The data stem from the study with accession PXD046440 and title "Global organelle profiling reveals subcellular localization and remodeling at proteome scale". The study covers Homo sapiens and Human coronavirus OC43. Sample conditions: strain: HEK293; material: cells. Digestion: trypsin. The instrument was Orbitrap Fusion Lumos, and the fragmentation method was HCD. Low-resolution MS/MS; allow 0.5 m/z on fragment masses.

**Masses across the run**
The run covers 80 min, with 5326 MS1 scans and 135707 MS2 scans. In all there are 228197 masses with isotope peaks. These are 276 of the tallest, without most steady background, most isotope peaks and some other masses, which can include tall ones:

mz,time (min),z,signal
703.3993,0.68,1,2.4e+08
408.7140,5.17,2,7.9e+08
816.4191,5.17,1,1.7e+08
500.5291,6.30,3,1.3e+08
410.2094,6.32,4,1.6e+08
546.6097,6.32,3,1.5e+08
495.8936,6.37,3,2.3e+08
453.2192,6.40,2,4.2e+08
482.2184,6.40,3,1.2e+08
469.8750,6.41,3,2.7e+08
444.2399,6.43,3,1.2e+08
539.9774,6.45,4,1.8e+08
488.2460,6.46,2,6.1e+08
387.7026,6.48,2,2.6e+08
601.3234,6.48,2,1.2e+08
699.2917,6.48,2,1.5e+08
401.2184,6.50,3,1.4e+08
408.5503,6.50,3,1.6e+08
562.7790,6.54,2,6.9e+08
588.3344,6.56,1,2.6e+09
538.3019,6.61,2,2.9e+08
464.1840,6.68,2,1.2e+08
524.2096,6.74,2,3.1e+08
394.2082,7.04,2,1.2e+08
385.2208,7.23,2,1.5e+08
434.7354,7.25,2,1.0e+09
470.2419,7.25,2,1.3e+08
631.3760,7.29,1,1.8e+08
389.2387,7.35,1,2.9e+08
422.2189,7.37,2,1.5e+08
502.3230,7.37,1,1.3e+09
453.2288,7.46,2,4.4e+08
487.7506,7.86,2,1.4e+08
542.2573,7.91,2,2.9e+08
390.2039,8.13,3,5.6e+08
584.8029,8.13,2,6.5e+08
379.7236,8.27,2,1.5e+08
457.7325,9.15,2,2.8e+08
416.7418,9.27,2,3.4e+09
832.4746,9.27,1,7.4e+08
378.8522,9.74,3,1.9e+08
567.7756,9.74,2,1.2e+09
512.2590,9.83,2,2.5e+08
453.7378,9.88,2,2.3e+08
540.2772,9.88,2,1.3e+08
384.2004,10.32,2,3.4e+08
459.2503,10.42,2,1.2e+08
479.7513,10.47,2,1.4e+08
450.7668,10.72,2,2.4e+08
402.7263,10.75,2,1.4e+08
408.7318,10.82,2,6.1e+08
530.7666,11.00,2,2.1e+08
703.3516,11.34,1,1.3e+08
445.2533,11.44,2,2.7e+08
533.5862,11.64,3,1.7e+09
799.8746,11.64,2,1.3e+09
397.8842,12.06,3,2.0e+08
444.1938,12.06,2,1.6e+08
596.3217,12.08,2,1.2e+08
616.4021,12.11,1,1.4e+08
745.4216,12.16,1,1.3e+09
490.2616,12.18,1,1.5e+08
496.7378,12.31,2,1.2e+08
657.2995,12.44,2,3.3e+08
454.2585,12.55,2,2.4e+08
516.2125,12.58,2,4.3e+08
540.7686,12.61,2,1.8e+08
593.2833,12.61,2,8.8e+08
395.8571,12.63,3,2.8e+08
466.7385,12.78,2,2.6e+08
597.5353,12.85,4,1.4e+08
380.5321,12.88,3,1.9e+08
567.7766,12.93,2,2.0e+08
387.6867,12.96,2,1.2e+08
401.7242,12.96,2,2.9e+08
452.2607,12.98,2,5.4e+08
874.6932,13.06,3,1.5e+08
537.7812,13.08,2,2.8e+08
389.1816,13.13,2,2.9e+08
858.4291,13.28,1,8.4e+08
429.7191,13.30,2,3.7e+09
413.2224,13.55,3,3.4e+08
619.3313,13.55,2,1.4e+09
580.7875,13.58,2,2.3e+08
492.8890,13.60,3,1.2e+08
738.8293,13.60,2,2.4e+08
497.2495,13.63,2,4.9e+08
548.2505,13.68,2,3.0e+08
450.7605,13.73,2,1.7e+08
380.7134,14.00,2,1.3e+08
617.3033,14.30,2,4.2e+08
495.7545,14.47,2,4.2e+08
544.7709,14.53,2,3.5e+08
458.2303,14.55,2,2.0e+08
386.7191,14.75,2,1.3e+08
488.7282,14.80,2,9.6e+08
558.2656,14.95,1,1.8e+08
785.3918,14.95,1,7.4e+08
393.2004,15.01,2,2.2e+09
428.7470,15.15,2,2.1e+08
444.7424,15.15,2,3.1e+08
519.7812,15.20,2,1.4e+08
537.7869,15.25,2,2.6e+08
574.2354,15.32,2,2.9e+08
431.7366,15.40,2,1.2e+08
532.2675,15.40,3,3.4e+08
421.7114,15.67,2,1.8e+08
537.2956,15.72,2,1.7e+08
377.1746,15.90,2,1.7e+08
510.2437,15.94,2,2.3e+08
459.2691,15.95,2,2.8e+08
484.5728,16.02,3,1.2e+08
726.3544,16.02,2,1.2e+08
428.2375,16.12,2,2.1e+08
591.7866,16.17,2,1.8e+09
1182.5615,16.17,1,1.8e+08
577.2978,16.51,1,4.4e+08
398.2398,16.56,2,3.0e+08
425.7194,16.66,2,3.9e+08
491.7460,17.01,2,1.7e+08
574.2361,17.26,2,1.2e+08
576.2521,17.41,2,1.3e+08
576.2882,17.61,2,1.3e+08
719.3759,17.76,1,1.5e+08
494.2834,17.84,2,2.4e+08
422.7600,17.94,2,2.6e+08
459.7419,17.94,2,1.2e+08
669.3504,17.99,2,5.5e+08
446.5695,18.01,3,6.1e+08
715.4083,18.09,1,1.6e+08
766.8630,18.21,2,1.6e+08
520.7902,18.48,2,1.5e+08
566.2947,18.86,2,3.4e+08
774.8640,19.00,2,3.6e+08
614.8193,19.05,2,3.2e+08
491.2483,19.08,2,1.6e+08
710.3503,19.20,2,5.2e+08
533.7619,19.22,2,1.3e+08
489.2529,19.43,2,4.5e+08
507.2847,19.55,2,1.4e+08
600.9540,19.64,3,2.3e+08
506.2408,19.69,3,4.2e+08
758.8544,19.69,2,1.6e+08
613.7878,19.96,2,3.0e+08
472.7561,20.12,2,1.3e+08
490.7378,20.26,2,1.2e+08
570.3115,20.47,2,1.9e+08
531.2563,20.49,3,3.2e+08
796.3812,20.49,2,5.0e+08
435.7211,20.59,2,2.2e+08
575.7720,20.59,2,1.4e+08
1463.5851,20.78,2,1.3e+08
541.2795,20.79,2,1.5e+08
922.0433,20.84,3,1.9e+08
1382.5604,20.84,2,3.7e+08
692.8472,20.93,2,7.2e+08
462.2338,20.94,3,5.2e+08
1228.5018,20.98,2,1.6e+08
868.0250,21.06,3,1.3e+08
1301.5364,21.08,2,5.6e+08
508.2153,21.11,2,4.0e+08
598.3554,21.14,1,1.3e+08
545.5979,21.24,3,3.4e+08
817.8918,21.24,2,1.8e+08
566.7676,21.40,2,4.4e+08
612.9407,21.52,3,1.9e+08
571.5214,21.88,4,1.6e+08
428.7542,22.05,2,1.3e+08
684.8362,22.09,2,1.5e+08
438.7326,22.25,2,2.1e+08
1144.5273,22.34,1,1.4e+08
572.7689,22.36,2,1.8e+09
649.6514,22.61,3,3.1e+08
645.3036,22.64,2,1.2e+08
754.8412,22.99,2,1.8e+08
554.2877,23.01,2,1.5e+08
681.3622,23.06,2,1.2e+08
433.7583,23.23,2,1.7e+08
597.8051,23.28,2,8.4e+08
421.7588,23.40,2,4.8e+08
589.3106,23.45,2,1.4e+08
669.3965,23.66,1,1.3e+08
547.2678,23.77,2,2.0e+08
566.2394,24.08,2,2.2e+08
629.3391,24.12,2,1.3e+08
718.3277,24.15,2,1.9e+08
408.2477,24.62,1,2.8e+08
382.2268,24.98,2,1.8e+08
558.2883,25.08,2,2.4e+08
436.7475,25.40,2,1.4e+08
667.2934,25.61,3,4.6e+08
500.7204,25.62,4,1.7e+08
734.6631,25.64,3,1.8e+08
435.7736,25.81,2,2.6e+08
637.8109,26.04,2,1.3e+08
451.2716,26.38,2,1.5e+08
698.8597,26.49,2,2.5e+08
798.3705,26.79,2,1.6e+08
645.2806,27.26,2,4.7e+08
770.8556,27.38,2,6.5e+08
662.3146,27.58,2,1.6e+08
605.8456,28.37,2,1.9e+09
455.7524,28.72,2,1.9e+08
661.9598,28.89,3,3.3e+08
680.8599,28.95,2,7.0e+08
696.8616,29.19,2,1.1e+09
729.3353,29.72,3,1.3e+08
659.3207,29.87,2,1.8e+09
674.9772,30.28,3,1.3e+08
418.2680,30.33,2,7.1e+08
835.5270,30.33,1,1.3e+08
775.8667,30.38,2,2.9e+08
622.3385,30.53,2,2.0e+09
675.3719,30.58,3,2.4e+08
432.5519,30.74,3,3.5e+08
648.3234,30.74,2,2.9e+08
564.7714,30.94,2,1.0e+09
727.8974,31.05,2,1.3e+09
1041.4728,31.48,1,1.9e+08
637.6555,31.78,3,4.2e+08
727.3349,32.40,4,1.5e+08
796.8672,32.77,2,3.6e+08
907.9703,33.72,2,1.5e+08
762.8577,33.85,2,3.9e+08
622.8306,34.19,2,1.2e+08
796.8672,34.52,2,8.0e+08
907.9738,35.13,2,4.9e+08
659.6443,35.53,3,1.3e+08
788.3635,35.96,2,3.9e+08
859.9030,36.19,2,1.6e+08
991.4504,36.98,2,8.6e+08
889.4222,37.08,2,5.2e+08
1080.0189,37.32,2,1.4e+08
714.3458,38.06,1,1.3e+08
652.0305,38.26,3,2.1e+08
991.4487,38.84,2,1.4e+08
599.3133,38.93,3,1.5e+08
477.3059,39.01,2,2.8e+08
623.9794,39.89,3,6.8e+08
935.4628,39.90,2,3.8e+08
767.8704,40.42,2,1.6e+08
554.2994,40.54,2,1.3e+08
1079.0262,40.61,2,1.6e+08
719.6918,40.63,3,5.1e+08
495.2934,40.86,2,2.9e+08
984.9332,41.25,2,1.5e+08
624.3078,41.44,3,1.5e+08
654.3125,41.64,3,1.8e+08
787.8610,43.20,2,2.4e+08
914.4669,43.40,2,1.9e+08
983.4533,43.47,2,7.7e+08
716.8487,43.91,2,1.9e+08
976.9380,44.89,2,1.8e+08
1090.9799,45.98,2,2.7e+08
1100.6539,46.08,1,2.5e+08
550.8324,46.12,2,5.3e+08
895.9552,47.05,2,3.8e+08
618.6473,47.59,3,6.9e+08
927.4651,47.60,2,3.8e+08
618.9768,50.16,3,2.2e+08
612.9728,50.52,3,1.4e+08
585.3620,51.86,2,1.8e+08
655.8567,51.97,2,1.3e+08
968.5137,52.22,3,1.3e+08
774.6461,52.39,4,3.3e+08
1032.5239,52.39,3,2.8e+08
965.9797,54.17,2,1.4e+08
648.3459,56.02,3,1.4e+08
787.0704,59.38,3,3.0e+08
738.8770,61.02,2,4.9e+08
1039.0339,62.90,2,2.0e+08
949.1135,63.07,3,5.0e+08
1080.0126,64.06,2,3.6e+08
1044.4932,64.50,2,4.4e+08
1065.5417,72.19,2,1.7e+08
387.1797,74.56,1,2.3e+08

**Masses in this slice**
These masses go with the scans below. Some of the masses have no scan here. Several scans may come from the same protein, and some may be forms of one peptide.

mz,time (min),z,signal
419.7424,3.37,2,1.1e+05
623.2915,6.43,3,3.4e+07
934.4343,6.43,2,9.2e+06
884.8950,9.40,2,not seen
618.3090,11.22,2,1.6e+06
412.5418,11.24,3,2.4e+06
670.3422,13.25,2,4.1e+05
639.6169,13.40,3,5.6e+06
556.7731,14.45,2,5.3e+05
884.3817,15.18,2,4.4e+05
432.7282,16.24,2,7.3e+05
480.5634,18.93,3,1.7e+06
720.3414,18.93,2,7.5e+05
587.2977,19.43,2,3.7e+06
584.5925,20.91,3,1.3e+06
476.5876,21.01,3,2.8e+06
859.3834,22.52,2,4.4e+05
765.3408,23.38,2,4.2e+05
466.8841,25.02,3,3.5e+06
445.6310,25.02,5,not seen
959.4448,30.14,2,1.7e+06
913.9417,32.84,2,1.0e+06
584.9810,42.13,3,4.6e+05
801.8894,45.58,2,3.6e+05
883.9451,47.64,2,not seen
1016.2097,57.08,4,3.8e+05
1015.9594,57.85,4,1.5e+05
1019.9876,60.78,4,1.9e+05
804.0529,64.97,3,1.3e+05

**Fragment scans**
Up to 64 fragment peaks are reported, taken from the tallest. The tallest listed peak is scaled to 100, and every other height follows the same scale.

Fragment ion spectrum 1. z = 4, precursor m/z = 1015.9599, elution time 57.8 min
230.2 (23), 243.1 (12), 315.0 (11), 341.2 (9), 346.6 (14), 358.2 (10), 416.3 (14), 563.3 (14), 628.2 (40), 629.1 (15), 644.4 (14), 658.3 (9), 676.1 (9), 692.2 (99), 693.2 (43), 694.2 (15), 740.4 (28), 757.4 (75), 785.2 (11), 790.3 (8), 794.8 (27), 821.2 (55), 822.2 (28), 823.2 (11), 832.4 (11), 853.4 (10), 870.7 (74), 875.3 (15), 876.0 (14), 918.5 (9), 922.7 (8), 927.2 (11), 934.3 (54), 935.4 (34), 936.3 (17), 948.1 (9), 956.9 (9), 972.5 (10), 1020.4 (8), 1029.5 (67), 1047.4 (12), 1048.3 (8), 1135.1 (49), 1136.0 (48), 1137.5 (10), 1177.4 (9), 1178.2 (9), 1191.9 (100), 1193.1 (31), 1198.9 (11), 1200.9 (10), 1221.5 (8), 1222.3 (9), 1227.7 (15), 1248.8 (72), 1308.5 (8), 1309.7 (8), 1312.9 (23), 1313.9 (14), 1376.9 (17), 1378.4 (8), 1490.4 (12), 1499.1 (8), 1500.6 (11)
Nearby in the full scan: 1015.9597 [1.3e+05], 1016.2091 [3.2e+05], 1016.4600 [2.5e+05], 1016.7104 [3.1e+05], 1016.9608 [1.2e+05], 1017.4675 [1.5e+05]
Fragment annotation: 692.2 -> y6, 346.6 -> y6++, 821.2 -> y7 +E, 934.3 -> y8 +L, 1047.4 -> y9 +L, 1221.5 -> y11 +SS, 1308.5 -> y12 +S, 1137.5 -> y30+++, 230.2 -> b2 +TQ, 358.2 -> b3 +Q, 870.7 -> b14++, 1135.1 -> b19++, 1191.9 -> b20++ +L, 794.8 -> b20+++, 1312.9 -> b22++ +LE, 1376.9 -> b23++ +E, 918.5 -> b23+++, 693.2 -> y6 M+1, 822.2 -> y7 M+1, 935.4 -> y8 M+1, 1048.3 -> y9 M+1
Candidates, best first:
- TQQFFDEAELHHQQMADPDLLEESSSLLEPSEM(+15.99)GR: 90%
Source protein: a variant or close relative of V-type proton ATPase 116 kDa subunit a 1 (ATP6V0A1, Q93050)

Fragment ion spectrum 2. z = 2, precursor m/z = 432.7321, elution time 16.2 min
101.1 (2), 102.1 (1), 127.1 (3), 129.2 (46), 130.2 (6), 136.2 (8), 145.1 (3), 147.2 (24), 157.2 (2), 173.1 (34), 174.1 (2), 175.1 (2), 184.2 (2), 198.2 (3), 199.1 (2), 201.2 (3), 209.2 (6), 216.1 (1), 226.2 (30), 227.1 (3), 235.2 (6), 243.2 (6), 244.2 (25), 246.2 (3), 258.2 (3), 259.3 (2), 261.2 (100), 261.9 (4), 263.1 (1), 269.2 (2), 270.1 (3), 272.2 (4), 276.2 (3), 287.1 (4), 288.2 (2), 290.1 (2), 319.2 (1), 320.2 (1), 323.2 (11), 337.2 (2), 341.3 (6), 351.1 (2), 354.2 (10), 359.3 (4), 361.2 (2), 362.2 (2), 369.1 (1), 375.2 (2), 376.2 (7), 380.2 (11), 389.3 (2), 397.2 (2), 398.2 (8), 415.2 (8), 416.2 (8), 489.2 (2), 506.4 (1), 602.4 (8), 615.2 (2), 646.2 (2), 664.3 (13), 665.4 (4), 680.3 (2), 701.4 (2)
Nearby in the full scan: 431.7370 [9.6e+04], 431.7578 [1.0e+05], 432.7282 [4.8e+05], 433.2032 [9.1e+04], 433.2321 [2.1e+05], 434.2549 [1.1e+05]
Fragment annotation: 147.2 -> y1 +K, 244.2 -> y2 +P, 602.4 -> y5 +INM, 376.2 -> b3 +YVI, 129.2 -> y1-H2O, 226.2 -> y2-H2O, 235.2 -> a2
Candidates, best first:
- YVINMPK: 30%
- FLNASANK: 15%
More than one sequence is compatible with the scan.

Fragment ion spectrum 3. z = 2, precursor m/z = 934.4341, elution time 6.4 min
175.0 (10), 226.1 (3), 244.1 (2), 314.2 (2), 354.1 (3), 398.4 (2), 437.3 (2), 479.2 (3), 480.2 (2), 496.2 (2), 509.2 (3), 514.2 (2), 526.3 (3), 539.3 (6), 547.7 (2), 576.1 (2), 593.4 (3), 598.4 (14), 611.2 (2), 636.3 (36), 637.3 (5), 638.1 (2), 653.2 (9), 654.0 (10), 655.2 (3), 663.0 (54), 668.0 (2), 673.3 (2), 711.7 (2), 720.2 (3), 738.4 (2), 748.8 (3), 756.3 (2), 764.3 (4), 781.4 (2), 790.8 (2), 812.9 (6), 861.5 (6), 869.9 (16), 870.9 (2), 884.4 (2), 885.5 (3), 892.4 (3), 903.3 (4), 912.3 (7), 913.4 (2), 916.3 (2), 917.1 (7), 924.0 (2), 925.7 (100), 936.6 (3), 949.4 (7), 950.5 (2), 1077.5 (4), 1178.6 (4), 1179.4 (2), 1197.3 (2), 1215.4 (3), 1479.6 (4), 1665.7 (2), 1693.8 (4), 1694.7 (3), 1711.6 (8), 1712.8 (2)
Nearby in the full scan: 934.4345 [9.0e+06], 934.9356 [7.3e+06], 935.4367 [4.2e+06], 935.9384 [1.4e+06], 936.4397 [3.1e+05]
Fragment annotation: 175.0 -> y1 +R, 653.2 -> y5, 781.4 -> y6 +Q, 547.7 -> y9++ +QGQ, 598.4 -> y10++ +T, 663.0 -> y11++ +E, 720.2 -> y12++ +D, 748.8 -> y13++ +G, 812.9 -> y14++ +Q, 869.9 -> y15++ +N, 244.1 -> b2 +EN, 673.3 -> b6, 1215.4 -> b11, 1693.8 -> b15, 314.2 -> y2-NH3, 539.3 -> y4-NH3, 636.3 -> y5-NH3, 764.3 -> y6-NH3, 892.4 -> y7-NH3, 949.4 -> y8-NH3, 1077.5 -> y9-NH3, 1178.6 -> y10-NH3, 654.0 -> y11-H2O++, 1479.6 -> y13-NH3, 226.1 -> b2-H2O, 354.1 -> b3-H2O, 526.3 -> b5-H2O, 756.3 -> b7-H2O, 925.7 -> prec-H2O++, 637.3 -> y5-NH3 M+1, 950.5 -> y8-NH3 M+1, 1694.7 -> b15 M+1
Candidates, best first:
- ENQGDETQGQQPPQRR: 99%
Source protein: Y-box-binding protein 1 (YBX1, P67809)

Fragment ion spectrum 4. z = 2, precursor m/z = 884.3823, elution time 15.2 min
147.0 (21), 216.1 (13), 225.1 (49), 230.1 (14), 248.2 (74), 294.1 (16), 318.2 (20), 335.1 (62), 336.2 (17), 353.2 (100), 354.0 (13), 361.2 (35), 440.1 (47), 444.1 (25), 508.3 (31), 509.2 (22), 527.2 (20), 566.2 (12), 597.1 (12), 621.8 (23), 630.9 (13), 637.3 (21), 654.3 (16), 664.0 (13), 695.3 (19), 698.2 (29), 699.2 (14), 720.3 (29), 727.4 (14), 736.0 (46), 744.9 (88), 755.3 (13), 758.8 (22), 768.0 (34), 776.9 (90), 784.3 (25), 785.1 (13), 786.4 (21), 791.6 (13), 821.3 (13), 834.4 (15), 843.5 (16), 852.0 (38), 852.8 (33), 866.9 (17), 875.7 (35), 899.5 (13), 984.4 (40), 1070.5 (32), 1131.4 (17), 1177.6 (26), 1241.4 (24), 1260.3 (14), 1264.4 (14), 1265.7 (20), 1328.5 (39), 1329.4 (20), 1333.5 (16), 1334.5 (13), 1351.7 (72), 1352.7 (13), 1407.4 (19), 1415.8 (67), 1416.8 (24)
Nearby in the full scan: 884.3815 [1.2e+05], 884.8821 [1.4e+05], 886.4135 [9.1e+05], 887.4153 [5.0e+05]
Fragment annotation: 147.0 -> y1 +K, 248.2 -> y2 +T, 361.2 -> y3 +I, 508.3 -> y4 +M(+15.99), 637.3 -> y5 +E, 784.3 -> y6 +F, 899.5 -> y7 +D, 1070.5 -> y9 +GN, 1241.4 -> y11 +GN, 1328.5 -> y12 +S, 1415.8 -> y13 +S, 776.9 -> y14++ +H, 216.1 -> b2 +SQ, 353.2 -> b3 +H, 440.1 -> b4 +S, 527.2 -> b5 +S, 698.2 -> b7 +GN, 755.3 -> b8 +G, 984.4 -> b10 +ND, 1131.4 -> b11 +F, 1260.3 -> b12 +E, 630.9 -> b12++, 1407.4 -> b13 +M(+15.99), 230.1 -> y2-H2O, 335.1 -> b3-H2O, 566.2 -> b6-H2O, 875.7 -> prec-H2O++, 354.0 -> b3 M+1, 699.2 -> b7 M+1, 1329.4 -> y12 M+1, 1416.8 -> y13 M+1
Candidates, best first:
- SQHSSGNGNDFEM(+15.99)ITK: 99%
Source protein: Translocation protein SEC62 (SEC62, Q99442)

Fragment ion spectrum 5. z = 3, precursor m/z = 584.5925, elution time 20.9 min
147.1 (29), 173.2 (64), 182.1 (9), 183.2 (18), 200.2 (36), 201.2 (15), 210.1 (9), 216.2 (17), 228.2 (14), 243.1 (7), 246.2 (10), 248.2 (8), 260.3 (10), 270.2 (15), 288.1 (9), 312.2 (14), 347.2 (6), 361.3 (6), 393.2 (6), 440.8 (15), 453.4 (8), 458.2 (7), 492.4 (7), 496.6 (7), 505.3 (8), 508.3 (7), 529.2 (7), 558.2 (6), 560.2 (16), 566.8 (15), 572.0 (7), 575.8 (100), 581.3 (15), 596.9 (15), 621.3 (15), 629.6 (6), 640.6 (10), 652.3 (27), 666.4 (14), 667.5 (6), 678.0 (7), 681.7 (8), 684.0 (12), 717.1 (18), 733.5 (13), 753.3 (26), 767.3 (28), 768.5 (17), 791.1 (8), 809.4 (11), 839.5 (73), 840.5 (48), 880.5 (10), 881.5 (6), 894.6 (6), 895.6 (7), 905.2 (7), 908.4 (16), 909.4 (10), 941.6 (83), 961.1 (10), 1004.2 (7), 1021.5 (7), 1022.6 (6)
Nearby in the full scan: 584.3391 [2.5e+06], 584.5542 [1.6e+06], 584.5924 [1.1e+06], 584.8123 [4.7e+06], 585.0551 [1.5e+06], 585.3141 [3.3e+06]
Against scan 4, the neutral mass is about 15.99 Da lighter. The peaks in common include scan 4's b2, y1, y2 and y3. Moved by the same mass: scan 4's y4 to 492.4, y5 to 621.3.
Fragment annotation: 147.1 -> y1 +K, 248.2 -> y2 +T, 361.3 -> y3 +I, 492.4 -> y4 +M, 621.3 -> y5 +E, 216.2 -> b2 +SQ, 753.3 -> b14++, 575.8 -> y10-H2O++
Candidates, best first:
- SQHSSGNGNDFEMITK: 90%
Source protein: Translocation protein SEC62 (SEC62, Q99442)

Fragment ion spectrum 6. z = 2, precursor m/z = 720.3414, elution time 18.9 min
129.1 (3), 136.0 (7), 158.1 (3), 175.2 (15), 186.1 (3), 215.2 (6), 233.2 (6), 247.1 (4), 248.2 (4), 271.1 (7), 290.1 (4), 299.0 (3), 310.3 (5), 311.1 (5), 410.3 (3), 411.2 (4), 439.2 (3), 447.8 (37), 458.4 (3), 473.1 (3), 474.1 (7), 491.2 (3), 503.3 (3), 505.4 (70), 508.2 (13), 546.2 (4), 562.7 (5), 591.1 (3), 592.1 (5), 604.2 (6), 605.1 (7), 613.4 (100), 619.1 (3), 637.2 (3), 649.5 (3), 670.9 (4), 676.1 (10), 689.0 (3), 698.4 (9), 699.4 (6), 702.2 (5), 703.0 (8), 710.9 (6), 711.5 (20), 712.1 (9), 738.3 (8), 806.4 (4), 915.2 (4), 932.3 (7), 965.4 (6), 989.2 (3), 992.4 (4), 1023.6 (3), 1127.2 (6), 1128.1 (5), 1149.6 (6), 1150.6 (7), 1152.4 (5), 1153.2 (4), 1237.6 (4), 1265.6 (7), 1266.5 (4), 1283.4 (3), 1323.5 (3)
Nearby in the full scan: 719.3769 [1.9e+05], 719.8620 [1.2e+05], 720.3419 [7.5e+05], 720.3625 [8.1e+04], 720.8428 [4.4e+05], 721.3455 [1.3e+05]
Fragment annotation: 175.2 -> y1 +R, 508.2 -> y4 +GYL, 637.2 -> y5 +E, 738.3 -> y6 +T, 447.8 -> y7++ +R, 505.4 -> y8++ +D, 613.4 -> y10++ +TD, 670.9 -> y11++ +D, 215.2 -> b2 +VD, 546.2 -> b5 +TDD, 702.2 -> b6 +R, 932.3 -> b8 +TE, 1152.4 -> b10 +GY, 1265.6 -> b11 +L, 158.1 -> y1-NH3, 271.1 -> y2-NH3, 491.2 -> y4-NH3, 992.4 -> y8-NH3, 1323.5 -> y11-NH3, 711.5 -> prec-H2O++, 712.1 -> prec-NH3++, 136.0 -> immonium Y, 1153.2 -> b10 M+1, 1266.5 -> b11 M+1
Candidates, best first:
- VDTDDRTEGYLR: 99%
Source protein: Zinc transporter ZIP6 (SLC39A6, Q13433)

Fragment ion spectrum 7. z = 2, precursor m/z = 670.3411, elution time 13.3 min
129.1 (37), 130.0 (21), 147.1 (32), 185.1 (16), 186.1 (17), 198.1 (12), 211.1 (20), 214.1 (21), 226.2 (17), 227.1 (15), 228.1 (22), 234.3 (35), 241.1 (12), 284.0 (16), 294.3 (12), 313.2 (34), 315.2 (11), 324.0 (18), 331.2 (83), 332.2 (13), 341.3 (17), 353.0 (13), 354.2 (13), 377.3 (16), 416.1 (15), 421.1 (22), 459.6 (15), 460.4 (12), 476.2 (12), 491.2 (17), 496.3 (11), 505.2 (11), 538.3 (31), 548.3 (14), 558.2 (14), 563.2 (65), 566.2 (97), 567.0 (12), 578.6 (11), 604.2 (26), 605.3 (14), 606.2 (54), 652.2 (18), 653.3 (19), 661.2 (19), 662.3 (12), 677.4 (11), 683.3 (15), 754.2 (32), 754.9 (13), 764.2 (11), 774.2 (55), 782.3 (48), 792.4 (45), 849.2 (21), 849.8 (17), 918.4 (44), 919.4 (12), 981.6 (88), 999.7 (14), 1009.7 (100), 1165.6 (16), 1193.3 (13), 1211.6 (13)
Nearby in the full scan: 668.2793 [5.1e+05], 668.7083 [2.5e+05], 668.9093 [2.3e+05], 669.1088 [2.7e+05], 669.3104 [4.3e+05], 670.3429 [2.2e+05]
Fragment annotation: 147.1 -> y1 +K, 234.3 -> y2 +S, 331.2 -> y3 +P, 491.2 -> y4 +C(+57.02), 677.4 -> y6 +EG, 774.2 -> y7 +P, 228.1 -> b2 +AR, 341.3 -> b3 +L, 566.2 -> b5 +PQ, 792.4 -> b7 +PE, 129.1 -> y1-H2O, 211.1 -> b2-NH3, 313.2 -> a3, 538.3 -> a5, 548.3 -> y5 or b5-H2O, 661.2 -> prec-H2O++
Candidates, best first:
- ARLPQPEGC(+57.02)PSK: 99%
Source protein: Inactive tyrosine-protein kinase 7 (PTK7, Q13308)

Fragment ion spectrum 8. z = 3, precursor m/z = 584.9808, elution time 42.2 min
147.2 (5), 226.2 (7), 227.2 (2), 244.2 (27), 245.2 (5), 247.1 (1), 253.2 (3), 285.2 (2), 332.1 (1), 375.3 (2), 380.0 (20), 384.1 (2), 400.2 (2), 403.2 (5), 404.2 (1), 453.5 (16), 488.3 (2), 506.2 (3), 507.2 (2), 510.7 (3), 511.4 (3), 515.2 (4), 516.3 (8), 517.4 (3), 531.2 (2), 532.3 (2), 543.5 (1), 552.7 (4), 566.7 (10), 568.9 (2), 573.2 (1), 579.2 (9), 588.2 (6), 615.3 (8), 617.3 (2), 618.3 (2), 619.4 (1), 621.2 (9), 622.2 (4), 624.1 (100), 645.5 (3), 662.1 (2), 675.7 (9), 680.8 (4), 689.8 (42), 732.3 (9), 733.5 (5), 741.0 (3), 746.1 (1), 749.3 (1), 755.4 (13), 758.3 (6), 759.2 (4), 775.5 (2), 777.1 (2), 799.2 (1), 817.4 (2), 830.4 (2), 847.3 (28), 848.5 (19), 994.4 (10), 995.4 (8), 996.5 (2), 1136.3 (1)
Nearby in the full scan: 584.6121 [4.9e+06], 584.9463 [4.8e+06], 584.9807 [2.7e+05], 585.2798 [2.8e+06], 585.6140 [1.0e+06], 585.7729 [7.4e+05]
Fragment annotation: 147.2 -> y1 +K, 253.2 -> y5++, 758.3 -> y8 +VPG, 380.0 -> y8++, 624.1 -> y12++, 680.8 -> y13++ +L, 506.2 -> b4, 384.1 -> b6++ +M(+15.99)N, 732.3 -> b13++, 847.3 -> b7-NH3, 579.2 -> prec-H2O+++
Candidates, best first:
- RVHLM(+15.99)NPMVPGLTGSK: 25%
- MRLESLSYQLSGLQK: 15%
- RVHLMNPM(+15.99)VPGLTGSK: 5%
Source protein: Tyrosine--tRNA ligase, cytoplasmic (YARS1, P54577), if the peptide is right

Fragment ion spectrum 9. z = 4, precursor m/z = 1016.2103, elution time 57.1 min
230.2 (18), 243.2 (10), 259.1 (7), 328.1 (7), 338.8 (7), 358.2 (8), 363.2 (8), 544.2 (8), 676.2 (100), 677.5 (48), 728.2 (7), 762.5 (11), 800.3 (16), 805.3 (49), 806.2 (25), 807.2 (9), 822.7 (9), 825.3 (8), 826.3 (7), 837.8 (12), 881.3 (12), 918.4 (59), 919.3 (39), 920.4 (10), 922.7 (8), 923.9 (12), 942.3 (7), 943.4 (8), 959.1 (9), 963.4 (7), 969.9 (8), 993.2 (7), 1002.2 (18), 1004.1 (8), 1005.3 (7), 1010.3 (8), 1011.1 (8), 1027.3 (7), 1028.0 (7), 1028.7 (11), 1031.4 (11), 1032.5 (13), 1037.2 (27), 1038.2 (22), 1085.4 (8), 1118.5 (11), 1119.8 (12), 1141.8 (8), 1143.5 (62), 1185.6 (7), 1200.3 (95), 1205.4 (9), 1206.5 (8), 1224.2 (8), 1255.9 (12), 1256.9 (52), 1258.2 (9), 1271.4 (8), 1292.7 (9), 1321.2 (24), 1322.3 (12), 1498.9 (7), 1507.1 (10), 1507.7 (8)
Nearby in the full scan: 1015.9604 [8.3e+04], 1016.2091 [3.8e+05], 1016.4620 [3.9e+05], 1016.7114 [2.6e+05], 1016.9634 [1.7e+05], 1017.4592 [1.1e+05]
Fragment annotation: 363.2 -> y3 +MGR, 676.2 -> y6 +PSE, 338.8 -> y6++, 805.3 -> y7 +E, 918.4 -> y8 +L, 1031.4 -> y9 +L, 1118.5 -> y10 +S, 1205.4 -> y11 +S, 1292.7 -> y12 +S, 230.2 -> b2 +TQ, 358.2 -> b3 +Q, 1037.2 -> b17++, 1085.4 -> b18++ +P, 762.5 -> b19+++ +D, 800.3 -> b20+++ +L, 1255.9 -> b21++ +L, 837.8 -> b21+++, 923.9 -> b23+++ +EE, 1028.0 -> b17-H2O++, 1507.1 -> b26-NH3++ or b26-H2O++, 806.2 -> y7 M+1, 919.3 -> y8 M+1, 1206.5 -> y11 M+1
Candidates, best first:
- TQQFFDEAELHHQQM(+15.99)ADPDLLEESSSLLEPSEMGR isolated at M+1: 85%
Source protein: a variant or close relative of V-type proton ATPase 116 kDa subunit a 1 (ATP6V0A1, Q93050)

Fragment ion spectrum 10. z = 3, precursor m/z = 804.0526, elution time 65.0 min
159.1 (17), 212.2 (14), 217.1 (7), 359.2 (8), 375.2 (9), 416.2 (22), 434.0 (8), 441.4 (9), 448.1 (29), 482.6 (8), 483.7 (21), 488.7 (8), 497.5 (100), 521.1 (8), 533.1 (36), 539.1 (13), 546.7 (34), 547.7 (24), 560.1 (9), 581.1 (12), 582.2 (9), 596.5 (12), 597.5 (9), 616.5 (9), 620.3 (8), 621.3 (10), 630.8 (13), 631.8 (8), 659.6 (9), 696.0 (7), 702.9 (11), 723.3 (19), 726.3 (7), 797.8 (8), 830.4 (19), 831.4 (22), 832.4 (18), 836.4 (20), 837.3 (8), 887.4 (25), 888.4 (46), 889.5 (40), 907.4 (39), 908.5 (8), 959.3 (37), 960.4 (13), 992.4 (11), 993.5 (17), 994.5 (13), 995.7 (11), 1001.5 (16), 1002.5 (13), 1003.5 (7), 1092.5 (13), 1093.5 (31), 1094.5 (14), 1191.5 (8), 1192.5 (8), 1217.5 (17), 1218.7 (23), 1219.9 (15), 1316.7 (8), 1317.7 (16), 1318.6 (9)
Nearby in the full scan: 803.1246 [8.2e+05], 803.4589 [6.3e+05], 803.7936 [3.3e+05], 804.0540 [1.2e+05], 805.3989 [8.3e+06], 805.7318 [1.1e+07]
Fragment annotation: 375.2 -> y3 +LDK, 723.3 -> y6 +YNA, 836.4 -> y7 +L, 907.4 -> y8 +A, 1093.5 -> y9 +W, 621.3 -> y10++ +F, 726.3 -> y12++ +PN, 888.4 -> b7, 959.3 -> b8 +A, 1317.7 -> b11 +PNF, 659.6 -> b11++, 521.1 -> b5-H2O, 159.1 -> immonium W, 837.3 -> y7 M+1, 908.5 -> y8 M+1, 960.4 -> b8 M+1, 1094.5 -> y9 M+1, 1318.6 -> b11 M+1
Candidates, best first:
- GLC(+57.02)HAYWAPNFWALYNALDK: 99%
Source protein: Dolichyl pyrophosphate Glc1Man9GlcNAc2 alpha-1,3-glucosyltransferase (ALG8, Q9BVK2)

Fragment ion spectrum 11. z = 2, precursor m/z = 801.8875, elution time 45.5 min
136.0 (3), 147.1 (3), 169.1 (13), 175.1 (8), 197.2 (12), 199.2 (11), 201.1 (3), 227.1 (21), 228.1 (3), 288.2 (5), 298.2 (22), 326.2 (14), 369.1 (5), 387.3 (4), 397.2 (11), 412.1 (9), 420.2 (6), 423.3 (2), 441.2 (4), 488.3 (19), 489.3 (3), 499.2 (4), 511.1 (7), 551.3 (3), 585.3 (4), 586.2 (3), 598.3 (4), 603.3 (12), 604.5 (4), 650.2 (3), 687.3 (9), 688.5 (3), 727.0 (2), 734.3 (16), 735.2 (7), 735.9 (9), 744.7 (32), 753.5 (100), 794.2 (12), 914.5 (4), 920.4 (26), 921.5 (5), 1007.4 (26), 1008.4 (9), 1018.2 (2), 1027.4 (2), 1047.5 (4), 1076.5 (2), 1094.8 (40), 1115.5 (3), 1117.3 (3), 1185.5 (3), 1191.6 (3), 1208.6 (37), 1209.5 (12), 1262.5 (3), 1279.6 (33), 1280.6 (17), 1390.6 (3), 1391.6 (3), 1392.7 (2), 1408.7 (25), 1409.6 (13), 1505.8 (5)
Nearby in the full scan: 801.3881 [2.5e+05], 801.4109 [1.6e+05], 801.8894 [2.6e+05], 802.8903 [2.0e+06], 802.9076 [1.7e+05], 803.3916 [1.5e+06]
Fragment annotation: -
Candidates, best first: none found

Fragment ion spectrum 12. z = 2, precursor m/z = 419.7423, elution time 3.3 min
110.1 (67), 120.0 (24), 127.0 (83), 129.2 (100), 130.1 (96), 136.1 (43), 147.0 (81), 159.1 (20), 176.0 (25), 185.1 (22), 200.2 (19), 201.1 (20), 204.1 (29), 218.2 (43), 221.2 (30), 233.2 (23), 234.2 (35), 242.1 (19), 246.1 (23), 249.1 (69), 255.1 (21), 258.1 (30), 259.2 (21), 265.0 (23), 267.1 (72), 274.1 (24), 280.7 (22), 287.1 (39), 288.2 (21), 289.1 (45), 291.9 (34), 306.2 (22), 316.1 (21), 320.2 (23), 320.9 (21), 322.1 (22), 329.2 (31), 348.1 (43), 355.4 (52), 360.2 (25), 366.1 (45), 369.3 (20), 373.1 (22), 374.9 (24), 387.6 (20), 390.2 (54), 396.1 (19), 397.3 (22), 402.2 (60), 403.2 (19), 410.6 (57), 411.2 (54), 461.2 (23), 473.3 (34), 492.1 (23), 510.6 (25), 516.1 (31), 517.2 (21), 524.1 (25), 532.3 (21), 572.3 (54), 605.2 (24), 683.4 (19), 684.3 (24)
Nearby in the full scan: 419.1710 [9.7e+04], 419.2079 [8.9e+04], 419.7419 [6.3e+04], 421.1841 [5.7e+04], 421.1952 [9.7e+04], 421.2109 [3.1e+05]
Fragment annotation: 147.0 -> y1 +K, 218.2 -> y2 +A, 289.1 -> y3 +A, 360.2 -> y4 +A, 473.3 -> y5 +L, 572.3 -> y6 +V, 355.4 -> y7++ +H, 267.1 -> b2 +EH, 366.1 -> b3 +V, 201.1 -> y2-NH3, 348.1 -> b3-H2O, 461.2 -> b4-H2O, 410.6 -> prec-H2O++, 110.1 -> immonium H
Candidates, best first:
- EHVLAAAK: 99%
Source protein: Centromere protein W (CENPW, Q5EE01)

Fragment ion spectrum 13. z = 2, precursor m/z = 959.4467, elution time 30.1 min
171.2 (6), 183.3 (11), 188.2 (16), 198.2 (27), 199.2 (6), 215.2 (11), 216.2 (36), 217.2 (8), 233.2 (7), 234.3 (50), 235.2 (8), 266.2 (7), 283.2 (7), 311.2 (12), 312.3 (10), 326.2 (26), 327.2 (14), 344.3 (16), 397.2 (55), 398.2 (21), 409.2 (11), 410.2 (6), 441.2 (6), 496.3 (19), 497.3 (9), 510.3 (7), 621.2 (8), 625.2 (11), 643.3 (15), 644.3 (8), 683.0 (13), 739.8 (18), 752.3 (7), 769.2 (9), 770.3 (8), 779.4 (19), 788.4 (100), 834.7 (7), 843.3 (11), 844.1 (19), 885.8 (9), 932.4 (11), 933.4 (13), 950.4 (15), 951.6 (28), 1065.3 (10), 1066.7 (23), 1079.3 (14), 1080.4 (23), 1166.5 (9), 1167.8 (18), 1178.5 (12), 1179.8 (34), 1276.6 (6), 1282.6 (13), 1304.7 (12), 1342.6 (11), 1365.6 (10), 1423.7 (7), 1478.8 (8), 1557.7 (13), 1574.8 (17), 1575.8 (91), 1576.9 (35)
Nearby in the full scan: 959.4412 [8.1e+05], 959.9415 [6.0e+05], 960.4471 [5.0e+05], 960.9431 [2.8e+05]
Fragment annotation: -
Candidates, best first: not identified

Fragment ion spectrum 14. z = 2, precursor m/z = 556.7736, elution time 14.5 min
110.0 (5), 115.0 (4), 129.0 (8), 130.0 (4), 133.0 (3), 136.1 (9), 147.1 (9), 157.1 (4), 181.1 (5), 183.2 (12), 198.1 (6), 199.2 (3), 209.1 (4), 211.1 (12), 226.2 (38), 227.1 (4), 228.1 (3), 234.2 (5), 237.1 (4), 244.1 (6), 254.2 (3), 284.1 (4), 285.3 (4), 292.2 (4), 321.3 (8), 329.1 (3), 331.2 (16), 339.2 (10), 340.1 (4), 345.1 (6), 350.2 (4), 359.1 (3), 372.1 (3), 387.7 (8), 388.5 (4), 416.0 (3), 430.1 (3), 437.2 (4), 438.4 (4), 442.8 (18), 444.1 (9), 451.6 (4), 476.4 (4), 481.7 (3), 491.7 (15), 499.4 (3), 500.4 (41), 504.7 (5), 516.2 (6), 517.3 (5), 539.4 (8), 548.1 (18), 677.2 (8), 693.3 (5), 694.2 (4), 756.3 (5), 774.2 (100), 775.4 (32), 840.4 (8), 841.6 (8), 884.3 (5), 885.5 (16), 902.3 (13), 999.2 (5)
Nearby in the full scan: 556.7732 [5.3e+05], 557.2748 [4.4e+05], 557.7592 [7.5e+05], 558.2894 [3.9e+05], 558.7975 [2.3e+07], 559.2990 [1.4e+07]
Relative to scan 7, this peptide measures about 227.13 Da lighter. The peaks in common include that scan's y1, y2, y3, y6 and y7. Shifted by that mass: scan 7's b5 to 339.2 (b3 here).
Fragment annotation: 147.1 -> y1 +K, 234.2 -> y2 +S, 331.2 -> y3 +P, 677.2 -> y6 +EGC(+57.02), 774.2 -> y7 +P, 387.7 -> y7++, 902.3 -> y8 +Q, 500.4 -> y9++ +P, 211.1 -> b2 +LP, 339.2 -> b3 +Q, 129.0 -> y1-H2O, 756.3 -> y7-H2O, 884.3 -> y8-H2O, 442.8 -> y8-H2O++, 321.3 -> b3-H2O, 183.2 -> a2, 491.7 -> y9-H2O++ or y9-NH3++, 775.4 -> y7 M+1
Candidates, best first:
- LPQPEGC(+57.02)PSK: 99%
Source protein: Inactive tyrosine-protein kinase 7 (PTK7, Q13308)

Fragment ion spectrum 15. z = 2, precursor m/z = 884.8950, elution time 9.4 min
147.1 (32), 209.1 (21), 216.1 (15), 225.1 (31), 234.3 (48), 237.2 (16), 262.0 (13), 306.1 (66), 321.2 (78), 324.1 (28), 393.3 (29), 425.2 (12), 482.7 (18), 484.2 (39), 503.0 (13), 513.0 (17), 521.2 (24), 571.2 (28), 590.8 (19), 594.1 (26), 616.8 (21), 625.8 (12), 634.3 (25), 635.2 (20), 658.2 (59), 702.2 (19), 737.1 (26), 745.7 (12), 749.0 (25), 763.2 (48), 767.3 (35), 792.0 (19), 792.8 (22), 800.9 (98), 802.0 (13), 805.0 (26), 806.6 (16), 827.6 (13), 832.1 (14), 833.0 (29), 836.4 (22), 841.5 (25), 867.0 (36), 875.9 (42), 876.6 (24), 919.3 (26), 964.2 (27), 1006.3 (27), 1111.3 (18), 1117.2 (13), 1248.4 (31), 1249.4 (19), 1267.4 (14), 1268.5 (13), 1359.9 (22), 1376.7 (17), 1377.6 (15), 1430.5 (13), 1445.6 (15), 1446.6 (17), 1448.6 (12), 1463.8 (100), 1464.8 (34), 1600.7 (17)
Fragment annotation: 147.1 -> y1 +K, 234.3 -> y2 +S, 321.2 -> y3 +S, 484.2 -> y4 +Y, 571.2 -> y5 +S, 658.2 -> y6 +S, 919.3 -> y8 +NF, 1006.3 -> y9 +S, 1248.4 -> y11 +NQ, 1376.7 -> y12 +Q, 1463.8 -> y13 +S, 1600.7 -> y14 +H, 800.9 -> y14++, 836.4 -> y15++ +A, 306.1 -> b3 +PAH, 393.3 -> b4 +S, 521.2 -> b5 +Q, 763.2 -> b7 +NQ, 964.2 -> b9 +SN, 482.7 -> b9++, 1111.3 -> b10 +F, 1448.6 -> b13 +SSY, 216.1 -> y2-H2O, 1445.6 -> y13-H2O, 1446.6 -> y13-NH3, 792.0 -> y14-H2O++, 1267.4 -> b12-H2O, 1430.5 -> b13-H2O, 875.9 -> prec-H2O++, 1249.4 -> y11 M+1, 1268.5 -> b12-H2O M+1, 1377.6 -> y12 M+1, 1464.8 -> y13 M+1
Candidates, best first:
- PAHSQNQSNFSSYSSK: 99%
Source protein: Tight junction protein 1 (TJP1, Q07157)

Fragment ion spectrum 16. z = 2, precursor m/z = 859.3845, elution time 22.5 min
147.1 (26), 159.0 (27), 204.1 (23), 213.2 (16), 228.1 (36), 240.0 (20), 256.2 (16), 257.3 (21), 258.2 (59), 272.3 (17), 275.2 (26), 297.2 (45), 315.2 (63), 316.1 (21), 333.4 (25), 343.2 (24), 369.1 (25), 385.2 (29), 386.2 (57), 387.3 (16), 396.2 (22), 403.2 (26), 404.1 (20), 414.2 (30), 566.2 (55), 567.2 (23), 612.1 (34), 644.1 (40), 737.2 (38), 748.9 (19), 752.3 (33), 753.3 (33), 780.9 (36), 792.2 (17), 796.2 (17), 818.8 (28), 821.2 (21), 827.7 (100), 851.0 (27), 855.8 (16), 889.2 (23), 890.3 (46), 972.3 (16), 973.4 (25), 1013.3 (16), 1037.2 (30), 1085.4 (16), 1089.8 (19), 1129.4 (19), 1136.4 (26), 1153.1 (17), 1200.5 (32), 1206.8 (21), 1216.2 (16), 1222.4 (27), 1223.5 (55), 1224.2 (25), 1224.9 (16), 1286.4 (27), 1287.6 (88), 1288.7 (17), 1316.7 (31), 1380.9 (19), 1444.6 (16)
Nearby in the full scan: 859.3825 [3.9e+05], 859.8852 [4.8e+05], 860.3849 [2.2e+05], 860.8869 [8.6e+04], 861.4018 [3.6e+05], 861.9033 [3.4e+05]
Fragment annotation: 147.1 -> y1 +K, 275.2 -> y2 +Q, 403.2 -> y3 +Q, 566.2 -> y4 +Y, 752.3 -> y5 +W, 889.2 -> y6 +H, 1286.4 -> y9 +SYM(+15.99), 644.1 -> y9++, 737.2 -> y11++ +SV, 385.2 -> y3-H2O, 228.1 -> b3-H2O, 315.2 -> b4-H2O, 414.2 -> b5-H2O, 567.2 -> y4 M+1
Candidates, best first:
- ASSSVSYM(+15.99)HWYQQK: 99%

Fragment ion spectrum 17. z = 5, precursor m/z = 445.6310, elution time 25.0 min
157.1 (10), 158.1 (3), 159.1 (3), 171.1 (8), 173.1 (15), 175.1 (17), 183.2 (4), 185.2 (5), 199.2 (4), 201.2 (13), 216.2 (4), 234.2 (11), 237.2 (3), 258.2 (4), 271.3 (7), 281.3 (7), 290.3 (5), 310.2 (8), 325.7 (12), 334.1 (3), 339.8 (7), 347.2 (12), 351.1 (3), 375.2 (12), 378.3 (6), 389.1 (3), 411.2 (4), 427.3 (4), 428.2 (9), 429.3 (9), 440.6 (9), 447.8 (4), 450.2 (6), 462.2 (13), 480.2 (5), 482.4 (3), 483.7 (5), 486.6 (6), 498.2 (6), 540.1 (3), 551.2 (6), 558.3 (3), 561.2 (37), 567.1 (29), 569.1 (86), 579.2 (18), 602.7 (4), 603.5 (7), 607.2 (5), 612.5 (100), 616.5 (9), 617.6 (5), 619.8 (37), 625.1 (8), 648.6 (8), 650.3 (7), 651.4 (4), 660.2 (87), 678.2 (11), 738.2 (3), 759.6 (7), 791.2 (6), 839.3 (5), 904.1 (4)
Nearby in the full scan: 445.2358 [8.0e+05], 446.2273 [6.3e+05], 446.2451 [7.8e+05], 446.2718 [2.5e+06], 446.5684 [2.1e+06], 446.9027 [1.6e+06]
Fragment annotation: -
Candidates, best first: no peptide assigned

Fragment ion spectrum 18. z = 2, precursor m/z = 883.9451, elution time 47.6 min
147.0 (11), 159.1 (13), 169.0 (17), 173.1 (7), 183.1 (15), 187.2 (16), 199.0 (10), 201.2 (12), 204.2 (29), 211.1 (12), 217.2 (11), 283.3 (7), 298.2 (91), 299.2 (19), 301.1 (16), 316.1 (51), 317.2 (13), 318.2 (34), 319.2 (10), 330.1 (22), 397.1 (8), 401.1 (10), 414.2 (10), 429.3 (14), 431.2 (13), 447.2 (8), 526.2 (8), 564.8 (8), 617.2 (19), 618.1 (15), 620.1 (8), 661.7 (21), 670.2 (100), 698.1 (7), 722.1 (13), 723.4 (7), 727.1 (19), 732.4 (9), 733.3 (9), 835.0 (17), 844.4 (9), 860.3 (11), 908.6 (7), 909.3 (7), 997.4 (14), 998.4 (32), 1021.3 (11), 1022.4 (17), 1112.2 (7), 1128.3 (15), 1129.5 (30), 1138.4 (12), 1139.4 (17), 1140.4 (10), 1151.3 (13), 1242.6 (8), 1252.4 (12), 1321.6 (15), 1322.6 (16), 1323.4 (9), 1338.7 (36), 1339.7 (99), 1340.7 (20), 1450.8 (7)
Fragment annotation: 147.0 -> y1 +K, 204.2 -> y2 +G, 318.2 -> y3 +N, 431.2 -> y4 +L, 732.4 -> y6 +DW, 860.3 -> y7 +Q, 997.4 -> y8 +H, 564.8 -> y9++ +M, 1338.7 -> y11 +PI, 670.2 -> y11++, 187.2 -> b2 +VS, 316.1 -> b3 +E, 429.3 -> b4 +L, 526.2 -> b5 +P, 301.1 -> y3-NH3, 414.2 -> y4-NH3, 1321.6 -> y11-NH3, 169.0 -> b2-H2O, 298.2 -> b3-H2O, 159.1 -> immonium W
Candidates, best first:
- VSELPIMHQDWLNGK: 99%

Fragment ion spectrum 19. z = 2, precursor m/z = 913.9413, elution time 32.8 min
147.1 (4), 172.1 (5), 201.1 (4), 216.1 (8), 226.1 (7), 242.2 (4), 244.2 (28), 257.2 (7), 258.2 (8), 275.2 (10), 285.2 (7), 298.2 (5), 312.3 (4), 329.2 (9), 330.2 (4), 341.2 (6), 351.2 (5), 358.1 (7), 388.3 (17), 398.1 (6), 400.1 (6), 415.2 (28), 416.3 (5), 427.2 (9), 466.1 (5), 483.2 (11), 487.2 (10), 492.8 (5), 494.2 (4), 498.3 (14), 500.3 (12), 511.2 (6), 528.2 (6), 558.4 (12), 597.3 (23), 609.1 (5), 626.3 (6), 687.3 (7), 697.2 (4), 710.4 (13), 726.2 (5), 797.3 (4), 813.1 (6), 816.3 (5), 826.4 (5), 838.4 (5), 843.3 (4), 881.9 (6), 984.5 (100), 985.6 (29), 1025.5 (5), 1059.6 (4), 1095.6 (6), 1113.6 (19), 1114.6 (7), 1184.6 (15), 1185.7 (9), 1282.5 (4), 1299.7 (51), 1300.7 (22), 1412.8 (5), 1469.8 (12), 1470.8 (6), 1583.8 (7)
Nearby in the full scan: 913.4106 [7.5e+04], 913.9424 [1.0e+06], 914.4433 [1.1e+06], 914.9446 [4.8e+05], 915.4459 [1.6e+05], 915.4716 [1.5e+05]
Fragment annotation: 147.1 -> y1 +K, 275.2 -> y2 +Q, 388.3 -> y3 +I, 487.2 -> y4 +V, 558.4 -> y5 +A, 687.3 -> y6 +E, 816.3 -> y7 +E, 984.5 -> y9 +PA, 492.8 -> y9++, 1113.6 -> y10 +E, 1184.6 -> y11 +A, 1299.7 -> y12 +D, 1412.8 -> y13 +I, 1469.8 -> y14 +G, 1583.8 -> y15 +N, 244.2 -> b2 +NE, 358.1 -> b3 +N, 415.2 -> b4 +G, 528.2 -> b5 +I, 843.3 -> b8 +DAE, 257.2 -> y2-H2O, 258.2 -> y2-NH3, 1095.6 -> y10-H2O, 226.1 -> b2-H2O, 341.2 -> b3-NH3, 398.1 -> b4-NH3, 511.2 -> b5-NH3, 626.3 -> b6-NH3, 697.2 -> b7-NH3, 826.4 -> b8-NH3, 216.1 -> a2, 500.3 -> a5, 416.3 -> b4 M+1, 985.6 -> y9 M+1, 1114.6 -> y10 M+1, 1185.7 -> y11 M+1, 1300.7 -> y12 M+1, 1470.8 -> y14 M+1
Candidates, best first:
- NENGIDAEPAEEAVIQK: 99%
Source protein: Transmembrane protein 237 (TMEM237, Q96Q45)

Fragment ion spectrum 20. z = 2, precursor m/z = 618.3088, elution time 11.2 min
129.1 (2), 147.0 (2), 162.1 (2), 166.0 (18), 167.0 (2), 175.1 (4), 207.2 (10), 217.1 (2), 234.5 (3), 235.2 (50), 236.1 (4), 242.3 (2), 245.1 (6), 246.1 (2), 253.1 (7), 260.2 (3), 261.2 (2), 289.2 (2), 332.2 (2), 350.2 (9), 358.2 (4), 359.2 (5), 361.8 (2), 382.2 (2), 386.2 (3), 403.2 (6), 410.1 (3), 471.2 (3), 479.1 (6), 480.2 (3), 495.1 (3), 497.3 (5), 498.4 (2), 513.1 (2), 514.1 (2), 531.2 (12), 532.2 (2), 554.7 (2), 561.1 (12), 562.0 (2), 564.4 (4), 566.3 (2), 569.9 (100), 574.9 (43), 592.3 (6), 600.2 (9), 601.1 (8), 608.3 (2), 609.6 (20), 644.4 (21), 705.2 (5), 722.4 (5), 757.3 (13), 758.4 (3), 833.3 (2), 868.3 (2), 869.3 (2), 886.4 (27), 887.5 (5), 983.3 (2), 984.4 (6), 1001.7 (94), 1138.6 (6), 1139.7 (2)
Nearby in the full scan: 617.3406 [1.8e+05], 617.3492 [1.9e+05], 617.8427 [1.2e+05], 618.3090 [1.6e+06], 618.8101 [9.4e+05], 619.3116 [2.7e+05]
Fragment annotation: 175.1 -> y1 +R, 289.2 -> y2 +N, 403.2 -> y3 +N, 531.2 -> y4 +Q, 644.4 -> y5 +L, 757.3 -> y6 +L, 886.4 -> y7 +E, 1001.7 -> y8 +D, 1138.6 -> y9 +H, 569.9 -> y9++, 235.2 -> b2 +PH, 350.2 -> b3 +D, 479.1 -> b4 +E, 592.3 -> b5 +L, 705.2 -> b6 +L, 833.3 -> b7 +Q, 386.2 -> y3-NH3, 868.3 -> y7-H2O, 984.4 -> y8-NH3, 561.1 -> y9-H2O++, 217.1 -> b2-H2O, 207.2 -> a2, 564.4 -> a5, 609.6 -> prec-H2O++, 532.2 -> y4 M+1, 758.4 -> y6 M+1, 887.5 -> y7 M+1, 1139.7 -> y9 M+1
Candidates, best first:
- PHDELLQNNR: 99%
Source protein: Chitobiosyldiphosphodolichol beta-mannosyltransferase (ALG1, Q9BT22)

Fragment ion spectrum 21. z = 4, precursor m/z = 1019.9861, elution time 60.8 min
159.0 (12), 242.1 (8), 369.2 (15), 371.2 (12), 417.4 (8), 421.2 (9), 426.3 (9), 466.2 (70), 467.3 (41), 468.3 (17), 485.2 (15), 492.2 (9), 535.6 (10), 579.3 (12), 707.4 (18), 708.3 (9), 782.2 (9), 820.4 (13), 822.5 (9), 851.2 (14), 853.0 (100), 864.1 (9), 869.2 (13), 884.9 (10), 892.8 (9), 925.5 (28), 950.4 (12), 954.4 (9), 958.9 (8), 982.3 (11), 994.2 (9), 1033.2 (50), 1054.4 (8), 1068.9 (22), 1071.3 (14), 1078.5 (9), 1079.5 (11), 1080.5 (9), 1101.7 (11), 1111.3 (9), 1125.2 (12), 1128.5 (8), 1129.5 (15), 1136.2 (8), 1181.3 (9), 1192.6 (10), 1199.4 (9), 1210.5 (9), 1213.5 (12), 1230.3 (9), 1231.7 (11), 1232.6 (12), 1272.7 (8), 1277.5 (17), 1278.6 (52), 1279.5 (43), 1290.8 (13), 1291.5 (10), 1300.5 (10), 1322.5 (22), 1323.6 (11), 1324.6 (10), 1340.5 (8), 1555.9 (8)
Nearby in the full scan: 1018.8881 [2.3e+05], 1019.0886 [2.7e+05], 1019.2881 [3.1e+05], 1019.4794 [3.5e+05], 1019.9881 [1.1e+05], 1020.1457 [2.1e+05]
Fragment annotation: -
Candidates, best first: not identified

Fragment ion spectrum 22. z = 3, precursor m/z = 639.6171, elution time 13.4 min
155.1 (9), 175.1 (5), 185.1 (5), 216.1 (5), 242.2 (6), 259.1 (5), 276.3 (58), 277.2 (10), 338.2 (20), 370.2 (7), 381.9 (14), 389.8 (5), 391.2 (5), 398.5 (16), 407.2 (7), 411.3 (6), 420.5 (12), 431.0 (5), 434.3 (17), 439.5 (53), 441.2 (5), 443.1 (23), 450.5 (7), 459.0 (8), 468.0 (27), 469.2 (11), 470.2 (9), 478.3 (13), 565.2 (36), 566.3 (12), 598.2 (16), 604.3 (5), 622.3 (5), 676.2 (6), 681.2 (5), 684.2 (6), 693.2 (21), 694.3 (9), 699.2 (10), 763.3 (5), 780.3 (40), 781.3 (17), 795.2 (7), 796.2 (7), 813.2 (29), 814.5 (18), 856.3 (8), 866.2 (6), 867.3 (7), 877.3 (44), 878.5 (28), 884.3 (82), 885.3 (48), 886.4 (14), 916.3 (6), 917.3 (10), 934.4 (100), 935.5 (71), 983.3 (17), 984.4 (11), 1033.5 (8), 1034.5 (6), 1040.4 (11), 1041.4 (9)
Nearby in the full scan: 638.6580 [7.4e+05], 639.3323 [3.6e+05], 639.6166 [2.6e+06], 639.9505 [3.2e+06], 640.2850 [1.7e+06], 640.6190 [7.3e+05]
Fragment annotation: -
Candidates, best first: not identified

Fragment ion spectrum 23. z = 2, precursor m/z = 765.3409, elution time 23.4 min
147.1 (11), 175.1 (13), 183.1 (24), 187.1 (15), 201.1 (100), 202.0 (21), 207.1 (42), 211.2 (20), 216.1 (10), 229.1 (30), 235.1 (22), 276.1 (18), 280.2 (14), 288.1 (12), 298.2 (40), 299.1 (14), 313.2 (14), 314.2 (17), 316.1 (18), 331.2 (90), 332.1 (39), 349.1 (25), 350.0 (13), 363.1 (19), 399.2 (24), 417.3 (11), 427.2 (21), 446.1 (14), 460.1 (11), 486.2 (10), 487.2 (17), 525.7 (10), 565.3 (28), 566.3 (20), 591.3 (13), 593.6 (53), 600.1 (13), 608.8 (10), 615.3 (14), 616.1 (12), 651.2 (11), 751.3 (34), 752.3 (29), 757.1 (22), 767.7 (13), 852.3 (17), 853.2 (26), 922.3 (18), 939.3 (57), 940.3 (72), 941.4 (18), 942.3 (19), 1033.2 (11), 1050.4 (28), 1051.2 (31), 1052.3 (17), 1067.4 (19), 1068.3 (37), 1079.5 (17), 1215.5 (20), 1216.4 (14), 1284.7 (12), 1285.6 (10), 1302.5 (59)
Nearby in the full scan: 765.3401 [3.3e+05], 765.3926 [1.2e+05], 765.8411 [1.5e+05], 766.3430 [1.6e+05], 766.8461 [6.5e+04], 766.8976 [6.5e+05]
Fragment annotation: 175.1 -> y1 +R, 276.1 -> y2 +T, 1067.4 -> y9, 201.1 -> b2 +SI, 316.1 -> b3 +D, 591.3 -> y5-H2O, 1050.4 -> y9-NH3, 183.1 -> b2-H2O, 298.2 -> b3-H2O, 288.1 -> a3
Candidates, best first:
- SIDFEDITSMDTR: 98%
Source protein: Transient receptor potential cation channel subfamily M member 3 (TRPM3, Q9HCF6)

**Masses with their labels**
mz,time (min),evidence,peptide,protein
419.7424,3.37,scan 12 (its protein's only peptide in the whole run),EHVLAAAK,CENPW (rests on one peptide)
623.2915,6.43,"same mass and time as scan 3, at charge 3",ENQGDETQGQQPPQRR,YBX1
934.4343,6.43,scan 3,ENQGDETQGQQPPQRR,YBX1
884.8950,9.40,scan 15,PAHSQNQSNFSSYSSK,TJP1
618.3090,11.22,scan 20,PHDELLQNNR,ALG1
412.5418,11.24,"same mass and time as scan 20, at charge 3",PHDELLQNNR,ALG1
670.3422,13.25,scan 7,ARLPQPEGC(+57.02)PSK,PTK7
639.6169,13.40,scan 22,not assigned,-
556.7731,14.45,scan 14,LPQPEGC(+57.02)PSK,PTK7
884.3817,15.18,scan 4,SQHSSGNGNDFEM(+15.99)ITK,SEC62
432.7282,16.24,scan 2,YVINMPK (only a guess),-
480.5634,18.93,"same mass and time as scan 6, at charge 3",VDTDDRTEGYLR,SLC39A6
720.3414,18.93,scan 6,VDTDDRTEGYLR,SLC39A6
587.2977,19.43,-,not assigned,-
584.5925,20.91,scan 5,SQHSSGNGNDFEMITK,SEC62
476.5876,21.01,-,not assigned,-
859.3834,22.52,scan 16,ASSSVSYM(+15.99)HWYQQK,-
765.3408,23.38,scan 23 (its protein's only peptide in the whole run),SIDFEDITSMDTR,TRPM3 (rests on one peptide)
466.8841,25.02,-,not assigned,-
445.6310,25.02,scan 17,not assigned,-
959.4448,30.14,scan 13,not assigned,-
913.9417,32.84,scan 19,NENGIDAEPAEEAVIQK,TMEM237
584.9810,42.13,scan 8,RVHLM(+15.99)NPMVPGLTGSK (only a guess),"YARS1, if the peptide is right"
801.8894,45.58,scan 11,not assigned,-
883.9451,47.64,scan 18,VSELPIMHQDWLNGK,-
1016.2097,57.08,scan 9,TQQFFDEAELHHQQM(+15.99)ADPDLLEESSSLLEPSEMGR isolated at M+1,a variant or close relative of ATP6V0A1
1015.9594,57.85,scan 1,TQQFFDEAELHHQQMADPDLLEESSSLLEPSEM(+15.99)GR,a variant or close relative of ATP6V0A1
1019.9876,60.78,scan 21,not assigned,-
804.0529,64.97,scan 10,GLC(+57.02)HAYWAPNFWALYNALDK,ALG8

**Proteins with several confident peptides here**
- Scans 7 and 14: 2 peptides of Inactive tyrosine-protein kinase 7 (PTK7, Q13308). These scans cover residues 1024-1035 of its 1070 residues.